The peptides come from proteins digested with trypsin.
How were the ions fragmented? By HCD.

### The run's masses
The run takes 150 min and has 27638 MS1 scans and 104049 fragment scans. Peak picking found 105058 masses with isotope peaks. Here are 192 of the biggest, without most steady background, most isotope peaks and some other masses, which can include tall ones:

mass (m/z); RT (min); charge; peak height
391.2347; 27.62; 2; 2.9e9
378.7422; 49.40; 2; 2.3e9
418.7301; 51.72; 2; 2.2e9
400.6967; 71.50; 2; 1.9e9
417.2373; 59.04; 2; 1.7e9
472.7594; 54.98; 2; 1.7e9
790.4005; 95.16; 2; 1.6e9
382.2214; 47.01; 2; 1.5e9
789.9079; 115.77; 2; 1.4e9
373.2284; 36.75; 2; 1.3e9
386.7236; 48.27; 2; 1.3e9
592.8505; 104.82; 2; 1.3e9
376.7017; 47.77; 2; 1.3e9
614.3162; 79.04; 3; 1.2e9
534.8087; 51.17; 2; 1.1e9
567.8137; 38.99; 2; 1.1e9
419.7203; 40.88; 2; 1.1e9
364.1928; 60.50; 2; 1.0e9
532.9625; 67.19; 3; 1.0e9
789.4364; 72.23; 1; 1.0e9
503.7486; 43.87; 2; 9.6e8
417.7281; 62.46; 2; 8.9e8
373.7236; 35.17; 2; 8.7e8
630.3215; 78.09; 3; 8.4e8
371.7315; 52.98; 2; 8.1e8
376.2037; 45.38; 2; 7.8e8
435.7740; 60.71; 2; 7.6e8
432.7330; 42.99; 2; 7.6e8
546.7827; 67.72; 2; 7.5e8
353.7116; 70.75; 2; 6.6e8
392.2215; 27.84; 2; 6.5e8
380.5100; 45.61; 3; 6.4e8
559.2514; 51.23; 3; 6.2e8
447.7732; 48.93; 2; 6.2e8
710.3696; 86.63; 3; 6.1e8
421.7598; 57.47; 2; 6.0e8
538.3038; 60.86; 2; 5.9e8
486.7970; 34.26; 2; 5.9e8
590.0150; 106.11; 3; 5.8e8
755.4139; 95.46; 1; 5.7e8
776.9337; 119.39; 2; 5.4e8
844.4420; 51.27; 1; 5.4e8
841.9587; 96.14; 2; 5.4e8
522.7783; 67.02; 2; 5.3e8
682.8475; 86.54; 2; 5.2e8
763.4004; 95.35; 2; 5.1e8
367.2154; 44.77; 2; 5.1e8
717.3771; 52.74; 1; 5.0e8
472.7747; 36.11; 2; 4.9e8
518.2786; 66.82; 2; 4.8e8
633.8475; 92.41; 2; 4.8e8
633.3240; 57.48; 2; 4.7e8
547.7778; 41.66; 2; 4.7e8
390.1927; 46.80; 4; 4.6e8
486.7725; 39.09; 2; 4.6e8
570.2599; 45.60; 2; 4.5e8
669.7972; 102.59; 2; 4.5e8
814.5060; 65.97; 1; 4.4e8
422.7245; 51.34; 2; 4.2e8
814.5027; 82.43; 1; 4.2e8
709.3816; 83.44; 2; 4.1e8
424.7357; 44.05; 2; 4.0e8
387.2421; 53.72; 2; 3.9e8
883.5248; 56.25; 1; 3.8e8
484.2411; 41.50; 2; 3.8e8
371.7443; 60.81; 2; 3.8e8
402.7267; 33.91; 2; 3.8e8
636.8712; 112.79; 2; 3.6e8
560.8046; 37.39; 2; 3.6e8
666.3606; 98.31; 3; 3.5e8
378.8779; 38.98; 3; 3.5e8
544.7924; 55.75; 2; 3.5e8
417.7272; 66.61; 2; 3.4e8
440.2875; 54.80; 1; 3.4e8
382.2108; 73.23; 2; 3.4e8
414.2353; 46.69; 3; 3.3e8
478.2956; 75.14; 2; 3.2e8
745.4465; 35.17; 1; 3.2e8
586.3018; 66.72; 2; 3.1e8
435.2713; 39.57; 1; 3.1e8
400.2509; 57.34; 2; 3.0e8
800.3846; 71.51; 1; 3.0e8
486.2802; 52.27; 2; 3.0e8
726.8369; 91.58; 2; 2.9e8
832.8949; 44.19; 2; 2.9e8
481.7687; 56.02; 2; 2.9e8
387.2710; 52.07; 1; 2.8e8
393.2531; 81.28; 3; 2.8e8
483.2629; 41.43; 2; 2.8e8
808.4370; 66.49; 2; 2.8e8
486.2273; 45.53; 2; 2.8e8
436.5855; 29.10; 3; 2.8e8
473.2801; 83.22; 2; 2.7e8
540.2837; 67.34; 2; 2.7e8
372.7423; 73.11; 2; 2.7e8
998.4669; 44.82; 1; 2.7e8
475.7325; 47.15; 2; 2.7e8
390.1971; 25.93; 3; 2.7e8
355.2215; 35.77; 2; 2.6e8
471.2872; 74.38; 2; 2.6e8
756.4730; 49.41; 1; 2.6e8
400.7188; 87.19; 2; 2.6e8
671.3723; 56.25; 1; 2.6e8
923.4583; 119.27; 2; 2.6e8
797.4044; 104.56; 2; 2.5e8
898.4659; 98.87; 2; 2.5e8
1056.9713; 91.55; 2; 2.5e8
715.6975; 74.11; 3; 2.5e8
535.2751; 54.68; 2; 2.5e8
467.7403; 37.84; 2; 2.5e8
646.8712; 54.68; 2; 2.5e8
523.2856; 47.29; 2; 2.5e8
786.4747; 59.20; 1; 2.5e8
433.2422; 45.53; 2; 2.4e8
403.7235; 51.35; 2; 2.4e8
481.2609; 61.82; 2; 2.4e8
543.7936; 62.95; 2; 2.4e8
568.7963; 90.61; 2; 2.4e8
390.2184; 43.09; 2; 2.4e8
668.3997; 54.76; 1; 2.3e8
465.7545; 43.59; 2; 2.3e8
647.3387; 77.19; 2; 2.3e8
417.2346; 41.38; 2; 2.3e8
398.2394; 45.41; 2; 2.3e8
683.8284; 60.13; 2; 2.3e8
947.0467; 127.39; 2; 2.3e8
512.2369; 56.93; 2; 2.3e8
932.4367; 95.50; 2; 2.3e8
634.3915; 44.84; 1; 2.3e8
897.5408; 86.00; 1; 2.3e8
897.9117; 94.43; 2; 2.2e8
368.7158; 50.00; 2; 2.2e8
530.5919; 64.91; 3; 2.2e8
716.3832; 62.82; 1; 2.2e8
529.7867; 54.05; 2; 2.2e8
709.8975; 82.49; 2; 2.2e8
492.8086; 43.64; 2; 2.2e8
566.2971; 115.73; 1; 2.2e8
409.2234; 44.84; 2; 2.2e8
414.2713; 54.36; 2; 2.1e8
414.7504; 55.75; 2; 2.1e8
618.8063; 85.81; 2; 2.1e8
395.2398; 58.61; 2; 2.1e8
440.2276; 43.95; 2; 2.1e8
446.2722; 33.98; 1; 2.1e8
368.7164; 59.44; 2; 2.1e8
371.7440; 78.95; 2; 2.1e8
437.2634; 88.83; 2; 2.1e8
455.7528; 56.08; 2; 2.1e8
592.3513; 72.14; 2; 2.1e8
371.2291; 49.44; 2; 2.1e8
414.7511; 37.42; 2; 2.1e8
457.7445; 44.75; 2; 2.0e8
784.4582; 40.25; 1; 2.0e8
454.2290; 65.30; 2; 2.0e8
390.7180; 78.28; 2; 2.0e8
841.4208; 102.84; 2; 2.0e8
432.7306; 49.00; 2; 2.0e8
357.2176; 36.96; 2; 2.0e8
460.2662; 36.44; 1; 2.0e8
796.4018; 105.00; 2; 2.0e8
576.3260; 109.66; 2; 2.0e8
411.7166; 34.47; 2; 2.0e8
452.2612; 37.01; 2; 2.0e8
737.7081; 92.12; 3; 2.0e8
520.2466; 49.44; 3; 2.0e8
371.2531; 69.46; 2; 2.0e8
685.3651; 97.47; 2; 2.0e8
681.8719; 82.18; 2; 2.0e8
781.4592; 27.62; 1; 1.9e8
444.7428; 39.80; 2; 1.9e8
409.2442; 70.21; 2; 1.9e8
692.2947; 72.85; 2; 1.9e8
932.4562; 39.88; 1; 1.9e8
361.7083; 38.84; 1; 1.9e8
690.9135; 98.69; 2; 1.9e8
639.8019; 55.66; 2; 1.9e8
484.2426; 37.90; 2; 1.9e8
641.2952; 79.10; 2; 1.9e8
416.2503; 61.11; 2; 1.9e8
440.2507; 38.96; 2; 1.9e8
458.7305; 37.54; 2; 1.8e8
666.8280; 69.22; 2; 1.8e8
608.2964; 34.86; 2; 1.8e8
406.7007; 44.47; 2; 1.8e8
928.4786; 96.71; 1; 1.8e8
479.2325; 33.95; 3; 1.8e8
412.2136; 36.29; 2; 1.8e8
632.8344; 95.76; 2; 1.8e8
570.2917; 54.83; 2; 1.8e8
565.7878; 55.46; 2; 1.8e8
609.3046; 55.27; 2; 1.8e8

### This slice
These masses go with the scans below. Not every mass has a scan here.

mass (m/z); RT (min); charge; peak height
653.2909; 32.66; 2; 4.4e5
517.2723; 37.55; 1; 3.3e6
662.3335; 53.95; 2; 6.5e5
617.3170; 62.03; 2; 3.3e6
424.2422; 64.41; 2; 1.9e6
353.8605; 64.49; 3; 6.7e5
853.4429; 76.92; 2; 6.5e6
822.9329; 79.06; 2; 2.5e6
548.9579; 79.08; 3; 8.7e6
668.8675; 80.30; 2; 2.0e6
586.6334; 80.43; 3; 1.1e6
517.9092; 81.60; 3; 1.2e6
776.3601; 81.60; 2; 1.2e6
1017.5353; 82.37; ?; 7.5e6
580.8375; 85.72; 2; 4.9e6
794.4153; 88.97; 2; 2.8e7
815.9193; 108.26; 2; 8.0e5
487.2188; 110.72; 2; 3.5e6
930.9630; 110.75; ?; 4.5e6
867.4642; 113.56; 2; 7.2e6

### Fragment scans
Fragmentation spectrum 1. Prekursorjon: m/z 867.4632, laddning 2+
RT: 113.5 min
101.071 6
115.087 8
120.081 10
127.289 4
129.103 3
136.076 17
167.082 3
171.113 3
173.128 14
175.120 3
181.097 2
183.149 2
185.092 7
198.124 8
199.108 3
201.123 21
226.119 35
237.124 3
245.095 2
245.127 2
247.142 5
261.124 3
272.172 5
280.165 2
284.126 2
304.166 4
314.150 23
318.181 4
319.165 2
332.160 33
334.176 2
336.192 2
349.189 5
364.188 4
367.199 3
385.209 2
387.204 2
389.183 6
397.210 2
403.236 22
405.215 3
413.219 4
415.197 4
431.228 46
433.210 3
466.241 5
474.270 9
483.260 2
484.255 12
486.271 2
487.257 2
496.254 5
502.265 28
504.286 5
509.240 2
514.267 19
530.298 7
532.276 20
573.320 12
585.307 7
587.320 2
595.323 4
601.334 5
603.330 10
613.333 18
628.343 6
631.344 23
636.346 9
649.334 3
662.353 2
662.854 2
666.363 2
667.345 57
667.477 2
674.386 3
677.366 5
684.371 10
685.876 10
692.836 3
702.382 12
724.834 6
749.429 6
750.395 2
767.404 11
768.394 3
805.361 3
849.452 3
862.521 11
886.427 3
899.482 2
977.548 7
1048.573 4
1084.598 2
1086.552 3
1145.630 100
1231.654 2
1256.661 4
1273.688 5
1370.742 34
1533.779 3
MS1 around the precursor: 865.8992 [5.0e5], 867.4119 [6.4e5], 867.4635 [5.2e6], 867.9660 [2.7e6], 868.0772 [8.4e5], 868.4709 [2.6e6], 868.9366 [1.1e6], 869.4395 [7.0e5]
Interpreted peaks:
| m/z | ion |
|---|---|
| 175.120 | y1 |
| 466.241 | y3 |
| 636.346 | y5 |
| 749.429 | y6 |
| 862.521 | y7 |
| 977.548 | y8 |
| 1048.573 | y9 |
| 1145.630 | y10 |
| 573.320 | y10^2 |
| 1273.688 | y11 |
| 1370.742 | y12 |
| 685.876 | y12^2 |
| 767.404 | y13^2 |
| 201.123 | b2 |
| 364.188 | b3 |
| 1256.661 | y11-NH3 |
| 628.343 | y11-H2O^2 |
| 677.366 | y12-NH3^2 |
| 173.128 | a2 |
| 336.192 | a3 |
| 284.126 | PAD internal |
| 334.176 | GIY internal |
| 389.183 | YPQ internal |
| 397.210 | PADL internal |
| 405.215 | IYQ internal |
| 101.071 | imm. Q |
| 136.076 | imm. Y |
Rank 1: TVYPQPADLLGIYQR
Confidence in the match: 0.99
Not ruled out: none close

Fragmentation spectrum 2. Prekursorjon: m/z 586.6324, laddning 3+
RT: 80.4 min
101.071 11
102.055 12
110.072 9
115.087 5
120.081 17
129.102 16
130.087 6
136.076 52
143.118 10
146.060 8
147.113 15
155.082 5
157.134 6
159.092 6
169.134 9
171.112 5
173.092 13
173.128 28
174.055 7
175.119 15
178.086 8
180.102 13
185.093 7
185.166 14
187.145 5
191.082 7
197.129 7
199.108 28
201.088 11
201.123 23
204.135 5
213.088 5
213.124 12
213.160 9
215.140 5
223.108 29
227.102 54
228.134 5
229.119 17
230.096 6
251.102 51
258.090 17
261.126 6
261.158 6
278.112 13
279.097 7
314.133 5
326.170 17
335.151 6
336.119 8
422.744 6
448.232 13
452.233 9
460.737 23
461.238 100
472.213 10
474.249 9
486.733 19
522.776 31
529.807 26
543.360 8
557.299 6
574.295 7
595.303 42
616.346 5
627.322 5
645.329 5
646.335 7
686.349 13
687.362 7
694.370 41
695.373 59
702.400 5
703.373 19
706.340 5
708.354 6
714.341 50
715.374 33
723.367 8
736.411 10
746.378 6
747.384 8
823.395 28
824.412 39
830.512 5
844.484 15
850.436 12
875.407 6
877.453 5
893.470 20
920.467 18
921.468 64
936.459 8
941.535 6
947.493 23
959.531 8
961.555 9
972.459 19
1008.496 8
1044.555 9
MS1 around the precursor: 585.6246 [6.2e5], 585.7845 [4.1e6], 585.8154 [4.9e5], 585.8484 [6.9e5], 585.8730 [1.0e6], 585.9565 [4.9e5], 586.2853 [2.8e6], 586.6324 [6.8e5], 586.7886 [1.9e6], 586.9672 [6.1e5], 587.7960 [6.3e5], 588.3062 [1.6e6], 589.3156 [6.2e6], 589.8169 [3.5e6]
Interpreted peaks:
| m/z | ion |
|---|---|
| 175.119 | y1 |
| 616.346 | y5 |
| 703.373 | y6 |
| 850.436 | y7 |
| 947.493 | y8 |
| 474.249 | y8^2 |
| 1044.555 | y9 |
| 522.776 | y9^2 |
| 472.213 | b4 |
| 714.341 | b6 |
| 686.349 | y6-NH3 |
| 101.071 | imm. Q |
| 102.055 | imm. E |
| 120.081 | imm. F |
Rank 1: RDEAIEPPFSAEQLR
Confidence in the match: 0.90
Not ruled out: none close
Further peaks fit a co-eluting peptide: YSPEVFIC(+57.02)R/2 at m/z 585.78, with b2 251.102, y2 335.151, y3 448.232, y4 595.303, y5 694.370, y7 920.467

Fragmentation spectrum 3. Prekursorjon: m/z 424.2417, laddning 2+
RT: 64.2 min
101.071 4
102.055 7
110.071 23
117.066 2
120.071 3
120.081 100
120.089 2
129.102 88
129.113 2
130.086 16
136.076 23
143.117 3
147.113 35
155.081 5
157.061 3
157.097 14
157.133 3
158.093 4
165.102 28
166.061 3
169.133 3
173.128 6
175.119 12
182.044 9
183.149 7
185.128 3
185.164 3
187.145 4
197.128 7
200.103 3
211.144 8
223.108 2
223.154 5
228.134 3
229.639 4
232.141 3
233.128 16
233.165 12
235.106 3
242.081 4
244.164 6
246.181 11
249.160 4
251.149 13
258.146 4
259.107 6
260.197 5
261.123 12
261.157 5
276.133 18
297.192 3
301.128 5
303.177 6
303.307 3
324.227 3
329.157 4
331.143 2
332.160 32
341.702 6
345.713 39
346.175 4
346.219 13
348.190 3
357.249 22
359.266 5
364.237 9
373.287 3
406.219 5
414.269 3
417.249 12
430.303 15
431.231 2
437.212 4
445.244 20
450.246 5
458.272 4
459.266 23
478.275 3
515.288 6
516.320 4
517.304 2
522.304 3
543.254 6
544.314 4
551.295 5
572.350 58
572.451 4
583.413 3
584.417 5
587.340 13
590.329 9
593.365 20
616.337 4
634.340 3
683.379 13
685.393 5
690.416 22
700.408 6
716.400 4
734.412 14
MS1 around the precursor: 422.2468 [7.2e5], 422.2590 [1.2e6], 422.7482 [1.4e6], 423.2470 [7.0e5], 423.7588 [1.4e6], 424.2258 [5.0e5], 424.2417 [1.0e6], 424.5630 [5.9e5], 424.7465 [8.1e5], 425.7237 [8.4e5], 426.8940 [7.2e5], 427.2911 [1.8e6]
Interpreted peaks:
| m/z | ion |
|---|---|
| 175.119 | y1 |
| 232.141 | y2 |
| 459.266 | y4 |
| 572.350 | y5 |
| 700.408 | y6 |
| 276.133 | b2 |
| 616.337 | b5 |
| 158.093 | y1-NH3 |
| 329.157 | y3-NH3 |
| 683.379 | y6-NH3 |
| 259.107 | b2-NH3 |
| 101.071 | imm. Q |
| 120.081 | imm. F |
| 129.113 | imm. R |
Rank 1: FQILNGR
Confidence in the match: 0.75
Not ruled out: another sequence or form (prob. 0.25)

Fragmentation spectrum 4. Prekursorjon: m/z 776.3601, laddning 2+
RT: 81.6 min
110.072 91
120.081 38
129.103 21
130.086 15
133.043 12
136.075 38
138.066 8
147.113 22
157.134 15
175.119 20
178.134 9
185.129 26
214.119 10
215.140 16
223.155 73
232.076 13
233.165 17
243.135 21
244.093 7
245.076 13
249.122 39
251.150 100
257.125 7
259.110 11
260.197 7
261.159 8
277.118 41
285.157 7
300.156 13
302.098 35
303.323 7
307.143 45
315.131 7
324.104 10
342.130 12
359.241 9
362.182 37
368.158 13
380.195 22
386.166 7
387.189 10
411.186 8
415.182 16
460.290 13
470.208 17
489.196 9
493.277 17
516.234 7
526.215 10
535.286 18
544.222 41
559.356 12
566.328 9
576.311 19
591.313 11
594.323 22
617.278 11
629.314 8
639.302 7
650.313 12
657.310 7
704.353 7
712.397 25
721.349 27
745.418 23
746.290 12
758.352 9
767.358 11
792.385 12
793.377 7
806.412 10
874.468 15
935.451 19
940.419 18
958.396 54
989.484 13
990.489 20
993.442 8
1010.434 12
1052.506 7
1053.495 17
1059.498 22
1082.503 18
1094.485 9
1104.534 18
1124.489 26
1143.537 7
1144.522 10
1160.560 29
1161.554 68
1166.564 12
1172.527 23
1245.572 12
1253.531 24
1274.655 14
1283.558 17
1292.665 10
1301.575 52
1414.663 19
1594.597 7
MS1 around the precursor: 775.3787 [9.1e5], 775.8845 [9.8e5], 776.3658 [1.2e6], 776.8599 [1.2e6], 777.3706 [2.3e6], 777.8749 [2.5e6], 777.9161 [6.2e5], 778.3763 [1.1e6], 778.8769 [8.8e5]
Interpreted peaks:
| m/z | ion |
|---|---|
| 147.113 | y1 |
| 307.143 | y2 |
| 470.208 | y3 |
| 617.278 | y4 |
| 958.396 | y7 |
| 1172.527 | y9 |
| 1301.575 | y10 |
| 1414.663 | y11 |
| 251.150 | b2 |
| 380.195 | b3 |
| 493.277 | b4 |
| 594.323 | b5 |
| 806.412 | b7 |
| 935.451 | b8 |
| 1082.503 | b9 |
| 1245.572 | b10 |
| 129.103 | y1-H2O |
| 130.086 | y1-NH3 |
| 1283.558 | y10-H2O |
| 362.182 | b3-H2O |
| 576.311 | b5-H2O |
| 223.155 | a2 |
| 566.328 | a5 |
| 767.358 | precursor-H2O^2 |
| 215.140 | LT internal |
| 243.135 | LE internal |
| 245.076 | DE internal |
| 249.122 | EF-CO internal |
| 259.110 | EF-H2O internal |
| 277.118 | EF internal |
| 324.104 | YC(+57.02) internal |
| 342.130 | PDE internal |
| 489.196 | PDEF internal |
| 110.072 | imm. H |
| 120.081 | imm. F |
| 133.043 | imm. C(cam) |
| 136.075 | imm. Y |
Rank 1: HLELTPDEFYC(+57.02)K
Confidence in the match: 0.99
Not ruled out: none close

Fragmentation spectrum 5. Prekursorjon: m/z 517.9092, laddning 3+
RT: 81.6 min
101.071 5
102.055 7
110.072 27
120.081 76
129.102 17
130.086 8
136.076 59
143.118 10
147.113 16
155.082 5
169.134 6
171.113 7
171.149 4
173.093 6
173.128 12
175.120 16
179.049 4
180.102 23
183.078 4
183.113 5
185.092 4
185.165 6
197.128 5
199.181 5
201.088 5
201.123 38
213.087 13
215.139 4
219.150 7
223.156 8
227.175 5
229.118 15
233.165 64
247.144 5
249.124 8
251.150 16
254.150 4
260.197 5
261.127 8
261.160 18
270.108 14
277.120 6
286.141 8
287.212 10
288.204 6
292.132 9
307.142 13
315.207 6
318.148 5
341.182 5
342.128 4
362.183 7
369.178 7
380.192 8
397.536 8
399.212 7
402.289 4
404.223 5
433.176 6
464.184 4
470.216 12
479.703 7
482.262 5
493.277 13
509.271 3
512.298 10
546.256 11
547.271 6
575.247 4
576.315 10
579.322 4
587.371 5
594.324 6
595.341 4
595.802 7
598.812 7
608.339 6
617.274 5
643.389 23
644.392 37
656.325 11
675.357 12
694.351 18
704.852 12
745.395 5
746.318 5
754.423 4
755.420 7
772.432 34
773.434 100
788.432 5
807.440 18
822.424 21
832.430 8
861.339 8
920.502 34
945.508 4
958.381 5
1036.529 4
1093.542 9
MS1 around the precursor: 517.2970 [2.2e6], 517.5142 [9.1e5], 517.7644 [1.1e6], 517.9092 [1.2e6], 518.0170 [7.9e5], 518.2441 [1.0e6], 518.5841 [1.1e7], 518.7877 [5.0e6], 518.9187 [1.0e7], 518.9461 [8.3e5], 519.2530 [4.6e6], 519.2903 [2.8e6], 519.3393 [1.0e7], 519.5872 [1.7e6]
The same neutral mass as scan 4, at another charge and at about the same time. Recurring here: that scan's b2, b3, b4, b5, y1, y2 and y4.
Interpreted peaks:
| m/z | ion |
|---|---|
| 147.113 | y1 |
| 307.142 | y2 |
| 617.274 | y4 |
| 746.318 | y5 |
| 861.339 | y6 |
| 479.703 | y7^2 |
| 251.150 | b2 |
| 380.192 | b3 |
| 493.277 | b4 |
| 247.144 | b4^2 |
| 594.324 | b5 |
| 129.102 | y1-H2O |
| 130.086 | y1-NH3 |
| 362.183 | b3-H2O |
| 576.315 | b5-H2O |
| 223.156 | a2 |
| 342.128 | PDE internal |
| 102.055 | imm. E |
| 110.072 | imm. H |
| 120.081 | imm. F |
| 136.076 | imm. Y |
Rank 1: HLELTPDEFYC(+57.02)K
Confidence in the match: 0.99
Not ruled out: none close

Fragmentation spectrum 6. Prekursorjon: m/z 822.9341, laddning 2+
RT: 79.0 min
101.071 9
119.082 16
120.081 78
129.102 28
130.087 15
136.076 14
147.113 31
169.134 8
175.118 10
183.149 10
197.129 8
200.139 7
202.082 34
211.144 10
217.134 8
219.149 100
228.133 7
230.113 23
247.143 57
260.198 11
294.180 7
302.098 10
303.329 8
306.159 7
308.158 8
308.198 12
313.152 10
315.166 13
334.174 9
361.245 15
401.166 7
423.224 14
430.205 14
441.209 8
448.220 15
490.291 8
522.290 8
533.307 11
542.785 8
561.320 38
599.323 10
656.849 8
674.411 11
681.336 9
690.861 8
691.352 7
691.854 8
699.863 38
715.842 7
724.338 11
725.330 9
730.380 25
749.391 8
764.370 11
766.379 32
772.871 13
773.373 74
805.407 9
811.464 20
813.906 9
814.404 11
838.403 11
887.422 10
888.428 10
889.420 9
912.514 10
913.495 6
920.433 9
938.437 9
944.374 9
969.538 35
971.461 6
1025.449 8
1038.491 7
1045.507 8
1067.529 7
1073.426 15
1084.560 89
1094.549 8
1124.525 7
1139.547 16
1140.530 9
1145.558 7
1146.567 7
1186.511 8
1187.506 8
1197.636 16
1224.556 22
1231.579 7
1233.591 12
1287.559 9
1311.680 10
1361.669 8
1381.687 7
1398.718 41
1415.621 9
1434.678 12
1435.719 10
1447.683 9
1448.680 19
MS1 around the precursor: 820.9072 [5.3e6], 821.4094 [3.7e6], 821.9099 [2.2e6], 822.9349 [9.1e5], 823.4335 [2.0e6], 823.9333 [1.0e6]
Interpreted peaks:
| m/z | ion |
|---|---|
| 147.113 | y1 |
| 260.198 | y2 |
| 361.245 | y3 |
| 490.291 | y4 |
| 561.320 | y5 |
| 674.411 | y6 |
| 811.464 | y7 |
| 912.514 | y8 |
| 969.538 | y9 |
| 1197.636 | y11 |
| 599.323 | y11^2 |
| 1311.680 | y12 |
| 1398.718 | y13 |
| 699.863 | y13^2 |
| 749.391 | y14^2 |
| 247.143 | b2 |
| 334.174 | b3 |
| 448.220 | b4 |
| 971.461 | b9 |
| 1084.560 | b10 |
| 542.785 | b10^2 |
| 129.102 | y1-H2O |
| 130.087 | y1-NH3 |
| 1381.687 | y13-NH3 |
| 690.861 | y13-H2O^2 |
| 691.352 | y13-NH3^2 |
| 430.205 | b4-H2O |
| 1067.529 | b10-NH3 |
| 219.149 | a2 |
| 200.139 | NI-CO internal |
| 202.082 | SN internal |
| 228.133 | NI internal |
| 315.166 | SNI internal |
| 120.081 | imm. F |
| 691.854 | y13-NH3^2 M+1 |
Rank 1: FVSNIDGTHIAETLK
Confidence in the match: 0.99
Not ruled out: none close

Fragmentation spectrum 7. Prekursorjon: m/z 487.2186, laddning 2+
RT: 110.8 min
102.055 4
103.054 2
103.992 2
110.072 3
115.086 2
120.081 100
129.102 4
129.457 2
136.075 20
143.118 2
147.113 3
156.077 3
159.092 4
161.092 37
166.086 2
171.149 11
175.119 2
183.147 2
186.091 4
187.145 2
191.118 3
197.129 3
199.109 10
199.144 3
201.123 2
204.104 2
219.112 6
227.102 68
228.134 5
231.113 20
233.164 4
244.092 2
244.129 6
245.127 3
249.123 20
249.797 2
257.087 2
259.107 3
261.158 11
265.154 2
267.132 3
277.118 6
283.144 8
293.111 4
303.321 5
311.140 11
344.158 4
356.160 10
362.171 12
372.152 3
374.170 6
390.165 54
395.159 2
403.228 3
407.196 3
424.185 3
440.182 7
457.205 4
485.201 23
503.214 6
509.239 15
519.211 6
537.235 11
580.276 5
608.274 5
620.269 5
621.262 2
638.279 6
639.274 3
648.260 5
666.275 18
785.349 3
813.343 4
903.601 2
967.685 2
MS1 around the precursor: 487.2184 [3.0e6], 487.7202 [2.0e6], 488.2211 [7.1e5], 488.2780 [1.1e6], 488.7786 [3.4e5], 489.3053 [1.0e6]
Interpreted peaks:
| m/z | ion |
|---|---|
| 161.092 | y2 |
| 277.118 | b2 |
| 374.170 | b3 |
| 503.214 | b4 |
| 666.275 | b5 |
| 813.343 | b6 |
| 259.107 | b2-H2O |
| 356.160 | b3-H2O |
| 485.201 | b4-H2O |
| 648.260 | b5-H2O |
| 102.055 | a1 |
| 249.123 | a2 |
| 638.279 | a5 |
| 785.349 | a6 |
| 191.118 | FA-CO internal |
| 199.109 | PE-CO internal |
| 219.112 | FA internal |
| 227.102 | PE internal |
| 245.127 | FP internal |
| 283.144 | YF-CO internal |
| 293.111 | EY internal |
| 311.140 | YF internal |
| 372.152 | PEY-H2O internal |
| 390.165 | PEY internal |
| 440.182 | EYF internal |
| 537.235 | FPEY internal |
| 608.274 | PEYFA internal |
| 120.081 | imm. F |
| 136.075 | imm. Y |
Rank 1: EFPEYFAA
Confidence in the match: 0.95
Not ruled out: none close

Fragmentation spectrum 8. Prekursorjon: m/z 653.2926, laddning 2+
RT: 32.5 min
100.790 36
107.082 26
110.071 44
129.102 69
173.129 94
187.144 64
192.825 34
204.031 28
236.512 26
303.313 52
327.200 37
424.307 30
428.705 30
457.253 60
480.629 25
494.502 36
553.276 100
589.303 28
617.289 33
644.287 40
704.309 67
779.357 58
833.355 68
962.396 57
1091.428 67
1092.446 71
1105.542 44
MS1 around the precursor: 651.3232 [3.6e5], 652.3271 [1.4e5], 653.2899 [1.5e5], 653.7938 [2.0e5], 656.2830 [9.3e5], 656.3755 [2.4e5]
Interpreted peaks:
| m/z | ion |
|---|---|
| 457.253 | y4 |
| 617.289 | y5 |
| 704.309 | y6 |
| 833.355 | y7 |
| 962.396 | y8 |
| 1091.428 | y9 |
| 187.144 | a2 |
| 644.287 | precursor-H2O^2 |
Rank 1: LTEEESC(+57.02)PQGR
Confidence in the match: 0.99
Not ruled out: none close

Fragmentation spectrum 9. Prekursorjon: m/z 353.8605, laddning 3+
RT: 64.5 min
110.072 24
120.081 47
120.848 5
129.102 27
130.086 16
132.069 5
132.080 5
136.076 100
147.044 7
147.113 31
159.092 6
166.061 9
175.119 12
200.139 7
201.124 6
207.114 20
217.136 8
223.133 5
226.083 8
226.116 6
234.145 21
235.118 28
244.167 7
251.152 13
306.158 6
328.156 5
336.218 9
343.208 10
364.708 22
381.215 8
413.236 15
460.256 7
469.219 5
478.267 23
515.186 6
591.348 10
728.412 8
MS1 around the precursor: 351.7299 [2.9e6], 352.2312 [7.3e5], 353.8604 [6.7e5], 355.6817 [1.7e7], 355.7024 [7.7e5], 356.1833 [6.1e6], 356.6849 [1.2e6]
Interpreted peaks:
| m/z | ion |
|---|---|
| 147.113 | y1 |
| 234.145 | y2 |
| 381.215 | y3 |
| 478.267 | y4 |
| 591.348 | y5 |
| 728.412 | y6 |
| 364.708 | y6^2 |
| 413.236 | y7^2 |
| 469.219 | b4 |
| 129.102 | y1-H2O |
| 130.086 | y1-NH3 |
| 460.256 | y4-H2O |
| 207.114 | a2 |
| 235.118 | PH internal |
| 251.152 | HL internal |
| 306.158 | APH internal |
| 110.072 | imm. H |
| 120.081 | imm. F |
| 136.076 | imm. Y |
Rank 1: YAPHLPFSK
Confidence in the match: 0.99
Not ruled out: none close

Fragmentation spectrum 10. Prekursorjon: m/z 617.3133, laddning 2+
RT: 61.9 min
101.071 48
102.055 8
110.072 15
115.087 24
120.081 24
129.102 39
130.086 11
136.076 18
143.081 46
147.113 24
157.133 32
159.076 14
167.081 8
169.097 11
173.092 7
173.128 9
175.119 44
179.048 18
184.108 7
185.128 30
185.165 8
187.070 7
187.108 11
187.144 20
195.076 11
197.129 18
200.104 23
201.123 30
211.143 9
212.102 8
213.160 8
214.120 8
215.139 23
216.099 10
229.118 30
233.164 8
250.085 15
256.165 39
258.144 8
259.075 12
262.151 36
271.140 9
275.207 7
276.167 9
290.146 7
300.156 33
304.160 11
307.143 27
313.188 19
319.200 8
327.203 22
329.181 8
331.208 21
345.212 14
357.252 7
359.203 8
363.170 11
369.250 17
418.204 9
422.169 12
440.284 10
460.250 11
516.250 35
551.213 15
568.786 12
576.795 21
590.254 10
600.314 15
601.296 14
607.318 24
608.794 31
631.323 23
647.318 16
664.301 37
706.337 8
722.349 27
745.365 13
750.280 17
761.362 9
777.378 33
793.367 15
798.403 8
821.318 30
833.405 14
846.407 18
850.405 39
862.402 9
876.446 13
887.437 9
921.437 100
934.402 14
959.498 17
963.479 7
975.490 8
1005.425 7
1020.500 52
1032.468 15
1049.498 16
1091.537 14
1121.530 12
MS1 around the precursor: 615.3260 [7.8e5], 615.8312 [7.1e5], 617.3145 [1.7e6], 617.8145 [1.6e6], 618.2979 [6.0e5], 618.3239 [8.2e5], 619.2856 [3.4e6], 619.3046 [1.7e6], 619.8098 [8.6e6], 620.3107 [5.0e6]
Interpreted peaks:
| m/z | ion |
|---|---|
| 147.113 | y1 |
| 307.143 | y2 |
| 422.169 | y3 |
| 551.213 | y4 |
| 664.301 | y5 |
| 777.378 | y6 |
| 876.446 | y7 |
| 963.479 | y8 |
| 1020.500 | y9 |
| 1091.537 | y10 |
| 143.081 | b2 |
| 214.120 | b3 |
| 271.140 | b4 |
| 129.102 | y1-H2O |
| 130.086 | y1-NH3 |
| 115.087 | a2 |
| 608.794 | precursor-NH3^2 |
| 102.055 | imm. E |
Rank 1: AAAGSVLLEDC(+57.02)K
Confidence in the match: 0.99
Not ruled out: none close

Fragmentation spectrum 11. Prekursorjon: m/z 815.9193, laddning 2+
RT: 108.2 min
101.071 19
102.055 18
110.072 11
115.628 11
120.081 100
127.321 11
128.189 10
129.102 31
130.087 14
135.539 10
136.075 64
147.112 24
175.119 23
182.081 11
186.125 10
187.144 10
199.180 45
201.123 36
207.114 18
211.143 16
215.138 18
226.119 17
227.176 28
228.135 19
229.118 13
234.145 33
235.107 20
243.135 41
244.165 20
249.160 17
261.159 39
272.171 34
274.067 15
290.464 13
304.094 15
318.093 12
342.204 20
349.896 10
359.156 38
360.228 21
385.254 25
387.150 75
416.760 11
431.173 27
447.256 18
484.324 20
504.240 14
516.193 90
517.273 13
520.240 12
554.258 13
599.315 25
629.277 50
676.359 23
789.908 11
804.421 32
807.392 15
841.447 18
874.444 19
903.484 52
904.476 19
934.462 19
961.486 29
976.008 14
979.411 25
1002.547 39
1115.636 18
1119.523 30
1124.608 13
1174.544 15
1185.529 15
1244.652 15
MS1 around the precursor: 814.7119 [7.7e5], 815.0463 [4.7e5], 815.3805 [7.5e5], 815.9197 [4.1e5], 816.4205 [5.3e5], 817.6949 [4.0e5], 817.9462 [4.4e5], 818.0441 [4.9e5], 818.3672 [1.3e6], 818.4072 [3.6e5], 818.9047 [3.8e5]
Interpreted peaks:
| m/z | ion |
|---|---|
| 147.112 | y1 |
| 234.145 | y2 |
| 447.256 | y4 |
| 676.359 | y6 |
| 804.421 | y7 |
| 903.484 | y8 |
| 1002.547 | y9 |
| 1115.636 | y10 |
| 274.067 | b2 |
| 387.150 | b3 |
| 516.193 | b4 |
| 629.277 | b5 |
| 129.102 | y1-H2O |
| 130.087 | y1-NH3 |
| 359.156 | a3 |
| 807.392 | precursor-NH3^2 |
| 342.204 | ELV internal |
| 101.071 | imm. Q |
| 102.055 | imm. E |
Rank 1: (+43.01)-DDIELVVQQTNVSK
Confidence in the match: 0.90
Not ruled out: none close

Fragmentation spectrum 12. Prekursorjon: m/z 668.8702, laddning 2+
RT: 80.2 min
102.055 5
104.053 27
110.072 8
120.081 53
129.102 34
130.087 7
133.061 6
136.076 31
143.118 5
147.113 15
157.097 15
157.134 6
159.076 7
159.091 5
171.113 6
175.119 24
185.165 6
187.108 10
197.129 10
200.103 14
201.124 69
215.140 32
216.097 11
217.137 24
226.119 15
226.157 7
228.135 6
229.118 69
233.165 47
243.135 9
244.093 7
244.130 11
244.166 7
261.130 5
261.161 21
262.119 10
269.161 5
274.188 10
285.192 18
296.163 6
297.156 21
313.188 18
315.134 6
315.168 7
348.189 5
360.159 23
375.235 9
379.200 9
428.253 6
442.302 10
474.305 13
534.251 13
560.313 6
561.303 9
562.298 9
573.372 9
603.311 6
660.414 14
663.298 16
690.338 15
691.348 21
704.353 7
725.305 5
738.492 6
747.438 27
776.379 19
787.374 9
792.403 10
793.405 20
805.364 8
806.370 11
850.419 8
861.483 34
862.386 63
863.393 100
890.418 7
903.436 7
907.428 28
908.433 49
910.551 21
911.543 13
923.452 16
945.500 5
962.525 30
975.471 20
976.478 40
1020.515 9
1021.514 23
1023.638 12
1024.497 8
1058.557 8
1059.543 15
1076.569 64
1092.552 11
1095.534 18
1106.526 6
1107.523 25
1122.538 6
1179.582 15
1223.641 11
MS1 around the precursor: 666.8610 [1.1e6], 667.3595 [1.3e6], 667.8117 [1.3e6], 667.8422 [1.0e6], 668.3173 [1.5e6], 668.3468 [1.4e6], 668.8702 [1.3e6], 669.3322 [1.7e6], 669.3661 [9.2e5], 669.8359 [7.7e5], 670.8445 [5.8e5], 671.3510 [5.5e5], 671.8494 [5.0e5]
Interpreted peaks:
| m/z | ion |
|---|---|
| 175.119 | y1 |
| 375.235 | y3 |
| 474.305 | y4 |
| 573.372 | y5 |
| 660.414 | y6 |
| 747.438 | y7 |
| 861.483 | y8 |
| 962.525 | y9 |
| 1076.569 | y10 |
| 1223.641 | y11 |
| 261.161 | b2 |
| 945.500 | y9-NH3 |
| 1058.557 | y10-H2O |
| 1059.543 | y10-NH3 |
| 603.311 | y11-H2O^2 |
| 233.165 | a2 |
| 120.081 | imm. F |
Rank 1: IFNTNSSVVSLR
Confidence in the match: 0.90
Not ruled out: none close
Further peaks fit a co-eluting peptide: DIMIGDEASEVR/2 at m/z 667.81, with b2 229.118, y2 274.188, b3 360.159, y5 561.303, y6 690.338, y9 975.471

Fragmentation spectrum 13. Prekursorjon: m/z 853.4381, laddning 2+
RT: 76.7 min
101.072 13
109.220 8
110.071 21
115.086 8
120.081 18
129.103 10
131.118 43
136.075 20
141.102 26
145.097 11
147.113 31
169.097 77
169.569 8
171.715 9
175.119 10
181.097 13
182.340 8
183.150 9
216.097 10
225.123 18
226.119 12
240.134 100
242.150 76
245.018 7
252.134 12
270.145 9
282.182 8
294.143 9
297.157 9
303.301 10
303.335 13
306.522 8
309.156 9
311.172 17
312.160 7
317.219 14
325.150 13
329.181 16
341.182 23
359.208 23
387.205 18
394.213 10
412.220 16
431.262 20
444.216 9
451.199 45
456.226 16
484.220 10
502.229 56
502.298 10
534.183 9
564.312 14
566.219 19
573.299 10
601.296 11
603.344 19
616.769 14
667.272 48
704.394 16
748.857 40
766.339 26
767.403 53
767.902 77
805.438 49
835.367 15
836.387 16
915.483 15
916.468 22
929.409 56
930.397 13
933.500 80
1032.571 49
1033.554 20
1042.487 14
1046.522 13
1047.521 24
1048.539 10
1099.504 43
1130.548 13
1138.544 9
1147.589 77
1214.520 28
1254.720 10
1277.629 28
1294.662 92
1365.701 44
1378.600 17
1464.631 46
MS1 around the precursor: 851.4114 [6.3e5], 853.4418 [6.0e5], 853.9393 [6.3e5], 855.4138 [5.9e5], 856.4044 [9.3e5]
Interpreted peaks:
| m/z | ion |
|---|---|
| 147.113 | y1 |
| 317.219 | y3 |
| 431.262 | y4 |
| 502.298 | y5 |
| 603.344 | y6 |
| 704.394 | y7 |
| 805.438 | y8 |
| 933.500 | y9 |
| 1032.571 | y10 |
| 1147.589 | y11 |
| 1294.662 | y12 |
| 1365.701 | y13 |
| 767.403 | y15^2 |
| 270.145 | b3 |
| 341.182 | b4 |
| 412.220 | b5 |
| 129.103 | y1-H2O |
| 915.483 | y9-H2O |
| 916.468 | y9-NH3 |
| 1277.629 | y12-NH3 |
| 252.134 | b3-H2O |
| 394.213 | b5-H2O |
| 145.097 | a2 |
| 242.150 | a3 |
| 240.134 | PAA internal |
| 311.172 | VQT-H2O internal |
| 329.181 | VQT internal |
| 387.205 | PAAF internal |
| 502.229 | PAAFD internal |
| 601.296 | PAAFDV internal |
| 101.072 | imm. Q |
| 120.081 | imm. F |
| 767.902 | y15^2 M+1 |
Rank 1: ATPAAFDVQTTTANGIK
Confidence in the match: 0.99
Not ruled out: none close

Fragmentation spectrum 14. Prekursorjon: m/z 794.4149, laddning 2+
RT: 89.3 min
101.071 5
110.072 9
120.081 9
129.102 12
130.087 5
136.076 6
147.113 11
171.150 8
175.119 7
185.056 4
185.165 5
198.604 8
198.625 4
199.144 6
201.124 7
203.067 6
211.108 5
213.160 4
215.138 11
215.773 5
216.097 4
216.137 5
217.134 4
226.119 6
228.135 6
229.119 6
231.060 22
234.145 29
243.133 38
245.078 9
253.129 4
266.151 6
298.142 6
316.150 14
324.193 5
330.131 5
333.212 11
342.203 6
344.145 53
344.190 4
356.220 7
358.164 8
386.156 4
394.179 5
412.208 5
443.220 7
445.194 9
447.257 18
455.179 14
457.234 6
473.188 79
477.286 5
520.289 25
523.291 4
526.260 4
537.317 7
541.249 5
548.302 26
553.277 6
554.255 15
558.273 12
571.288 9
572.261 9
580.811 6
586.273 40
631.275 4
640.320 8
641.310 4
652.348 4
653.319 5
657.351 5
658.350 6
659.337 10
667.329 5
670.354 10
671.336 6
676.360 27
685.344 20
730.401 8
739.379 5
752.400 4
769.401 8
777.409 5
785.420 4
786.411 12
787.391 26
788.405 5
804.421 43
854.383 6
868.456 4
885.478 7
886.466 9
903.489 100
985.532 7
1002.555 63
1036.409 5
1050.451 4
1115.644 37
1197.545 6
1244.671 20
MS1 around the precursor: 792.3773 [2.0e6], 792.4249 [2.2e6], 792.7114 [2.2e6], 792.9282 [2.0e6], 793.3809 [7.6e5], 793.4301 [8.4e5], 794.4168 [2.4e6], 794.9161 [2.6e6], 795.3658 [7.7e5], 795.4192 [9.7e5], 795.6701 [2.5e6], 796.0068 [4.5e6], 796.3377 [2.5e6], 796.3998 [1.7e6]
Relative to scan 11, this peptide measures about 43.01 Da lighter. Recurring here: scan 11's y1, y2, y4, y6, y7, y8, y9 and y10. Shifted by that mass: scan 11's b2 to 231.060, b3 to 344.145, b4 to 473.188, b5 to 586.273.
Interpreted peaks:
| m/z | ion |
|---|---|
| 147.113 | y1 |
| 234.145 | y2 |
| 333.212 | y3 |
| 447.257 | y4 |
| 548.302 | y5 |
| 676.360 | y6 |
| 804.421 | y7 |
| 903.489 | y8 |
| 1002.555 | y9 |
| 1115.644 | y10 |
| 1244.671 | y11 |
| 231.060 | b2 |
| 344.145 | b3 |
| 473.188 | b4 |
| 586.273 | b5 |
| 685.344 | b6 |
| 129.102 | y1-H2O |
| 130.087 | y1-NH3 |
| 216.137 | y2-H2O |
| 658.350 | y6-H2O |
| 659.337 | y6-NH3 |
| 786.411 | y7-H2O |
| 787.391 | y7-NH3 |
| 885.478 | y8-H2O |
| 886.466 | y8-NH3 |
| 985.532 | y9-NH3 |
| 455.179 | b4-H2O |
| 667.329 | b6-H2O |
| 203.067 | a2 |
| 316.150 | a3 |
| 445.194 | a4 |
| 558.273 | a5 |
| 171.150 | VV-CO internal |
| 185.165 | LV-CO internal |
| 199.144 | VV internal |
| 201.124 | DI-CO internal |
| 213.160 | LV internal |
| 215.138 | IE-CO internal |
| 216.097 | TN internal |
| 228.135 | VQ internal |
| 229.119 | DI internal |
| 243.133 | IE internal |
| 324.193 | ELV-H2O internal |
| 342.203 | ELV internal |
| 356.220 | IEL internal |
| 101.071 | imm. Q |
Rank 1: DDIELVVQQTNVSK
Confidence in the match: 0.99
Not ruled out: none close

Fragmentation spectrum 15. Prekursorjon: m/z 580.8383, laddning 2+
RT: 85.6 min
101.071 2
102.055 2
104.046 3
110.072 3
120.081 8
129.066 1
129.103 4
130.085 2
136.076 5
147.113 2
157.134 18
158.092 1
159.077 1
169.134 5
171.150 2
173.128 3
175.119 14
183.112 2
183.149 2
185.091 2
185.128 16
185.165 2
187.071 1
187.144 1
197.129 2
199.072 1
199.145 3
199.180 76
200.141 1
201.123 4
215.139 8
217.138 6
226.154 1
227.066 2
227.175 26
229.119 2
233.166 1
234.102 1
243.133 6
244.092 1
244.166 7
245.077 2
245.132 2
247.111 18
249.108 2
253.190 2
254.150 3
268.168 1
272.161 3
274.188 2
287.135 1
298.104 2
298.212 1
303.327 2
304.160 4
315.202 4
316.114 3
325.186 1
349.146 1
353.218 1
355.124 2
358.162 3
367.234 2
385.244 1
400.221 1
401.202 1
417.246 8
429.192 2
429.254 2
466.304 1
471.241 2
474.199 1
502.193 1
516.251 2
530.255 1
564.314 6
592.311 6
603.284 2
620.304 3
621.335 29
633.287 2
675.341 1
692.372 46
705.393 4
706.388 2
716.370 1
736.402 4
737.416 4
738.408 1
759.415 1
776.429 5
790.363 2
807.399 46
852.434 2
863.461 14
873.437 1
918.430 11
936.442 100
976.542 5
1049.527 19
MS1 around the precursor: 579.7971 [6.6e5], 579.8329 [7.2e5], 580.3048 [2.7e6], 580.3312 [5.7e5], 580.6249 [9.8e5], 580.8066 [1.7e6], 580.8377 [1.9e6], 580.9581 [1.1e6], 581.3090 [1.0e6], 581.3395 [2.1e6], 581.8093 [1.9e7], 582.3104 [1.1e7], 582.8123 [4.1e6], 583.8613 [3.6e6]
Interpreted peaks:
| m/z | ion |
|---|---|
| 147.113 | y1 |
| 244.166 | y2 |
| 315.202 | y3 |
| 592.311 | y5 |
| 705.393 | y6 |
| 776.429 | y7 |
| 863.461 | y8 |
| 976.542 | y9 |
| 185.128 | b2 |
| 298.212 | b3 |
| 385.244 | b4 |
| 129.103 | y1-H2O |
| 130.085 | y1-NH3 |
| 226.154 | y2-H2O |
| 367.234 | b4-H2O |
| 157.134 | a2 |
| 136.076 | imm. Y |
Rank 1: ALLSAIYNAPK
Confidence in the match: 0.90
Not ruled out: none close

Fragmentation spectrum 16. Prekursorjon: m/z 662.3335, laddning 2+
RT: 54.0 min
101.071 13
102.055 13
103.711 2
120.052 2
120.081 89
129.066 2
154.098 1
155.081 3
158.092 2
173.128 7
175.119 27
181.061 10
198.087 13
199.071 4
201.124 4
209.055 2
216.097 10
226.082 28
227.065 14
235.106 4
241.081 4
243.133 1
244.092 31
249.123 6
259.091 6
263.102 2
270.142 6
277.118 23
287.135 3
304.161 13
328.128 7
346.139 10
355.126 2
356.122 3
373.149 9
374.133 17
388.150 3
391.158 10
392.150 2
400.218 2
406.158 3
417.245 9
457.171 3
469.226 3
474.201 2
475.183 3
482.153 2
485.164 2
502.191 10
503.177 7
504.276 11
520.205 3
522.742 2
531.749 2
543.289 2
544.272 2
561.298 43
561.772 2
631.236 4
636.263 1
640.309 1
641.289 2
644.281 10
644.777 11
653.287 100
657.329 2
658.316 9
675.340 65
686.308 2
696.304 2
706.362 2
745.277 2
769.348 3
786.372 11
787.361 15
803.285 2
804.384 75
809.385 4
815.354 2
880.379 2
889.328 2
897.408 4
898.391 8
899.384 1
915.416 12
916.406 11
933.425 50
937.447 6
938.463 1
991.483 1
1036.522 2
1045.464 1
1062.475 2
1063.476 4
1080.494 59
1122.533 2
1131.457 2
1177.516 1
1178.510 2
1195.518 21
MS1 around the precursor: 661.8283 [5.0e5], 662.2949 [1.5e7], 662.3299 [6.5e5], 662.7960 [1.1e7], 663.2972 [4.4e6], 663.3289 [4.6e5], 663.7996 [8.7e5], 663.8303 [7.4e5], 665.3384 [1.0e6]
Interpreted peaks: no assignments
Rank 1: no reliable match

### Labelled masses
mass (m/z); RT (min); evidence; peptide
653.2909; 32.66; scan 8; LTEEESC(+57.02)PQGR
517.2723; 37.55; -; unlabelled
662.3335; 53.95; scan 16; unlabelled
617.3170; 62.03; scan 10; AAAGSVLLEDC(+57.02)K
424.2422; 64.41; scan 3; FQILNGR (uncertain)
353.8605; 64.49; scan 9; YAPHLPFSK
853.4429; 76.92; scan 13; ATPAAFDVQTTTANGIK
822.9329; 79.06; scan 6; FVSNIDGTHIAETLK
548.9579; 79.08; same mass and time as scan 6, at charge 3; FVSNIDGTHIAETLK
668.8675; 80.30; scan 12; IFNTNSSVVSLR
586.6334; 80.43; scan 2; RDEAIEPPFSAEQLR
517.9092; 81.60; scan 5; HLELTPDEFYC(+57.02)K
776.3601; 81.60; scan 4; HLELTPDEFYC(+57.02)K
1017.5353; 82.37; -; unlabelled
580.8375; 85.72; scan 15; ALLSAIYNAPK
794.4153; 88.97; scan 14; DDIELVVQQTNVSK
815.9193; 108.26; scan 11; (+43.01)-DDIELVVQQTNVSK
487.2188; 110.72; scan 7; EFPEYFAA
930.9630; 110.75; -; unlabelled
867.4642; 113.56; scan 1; TVYPQPADLLGIYQR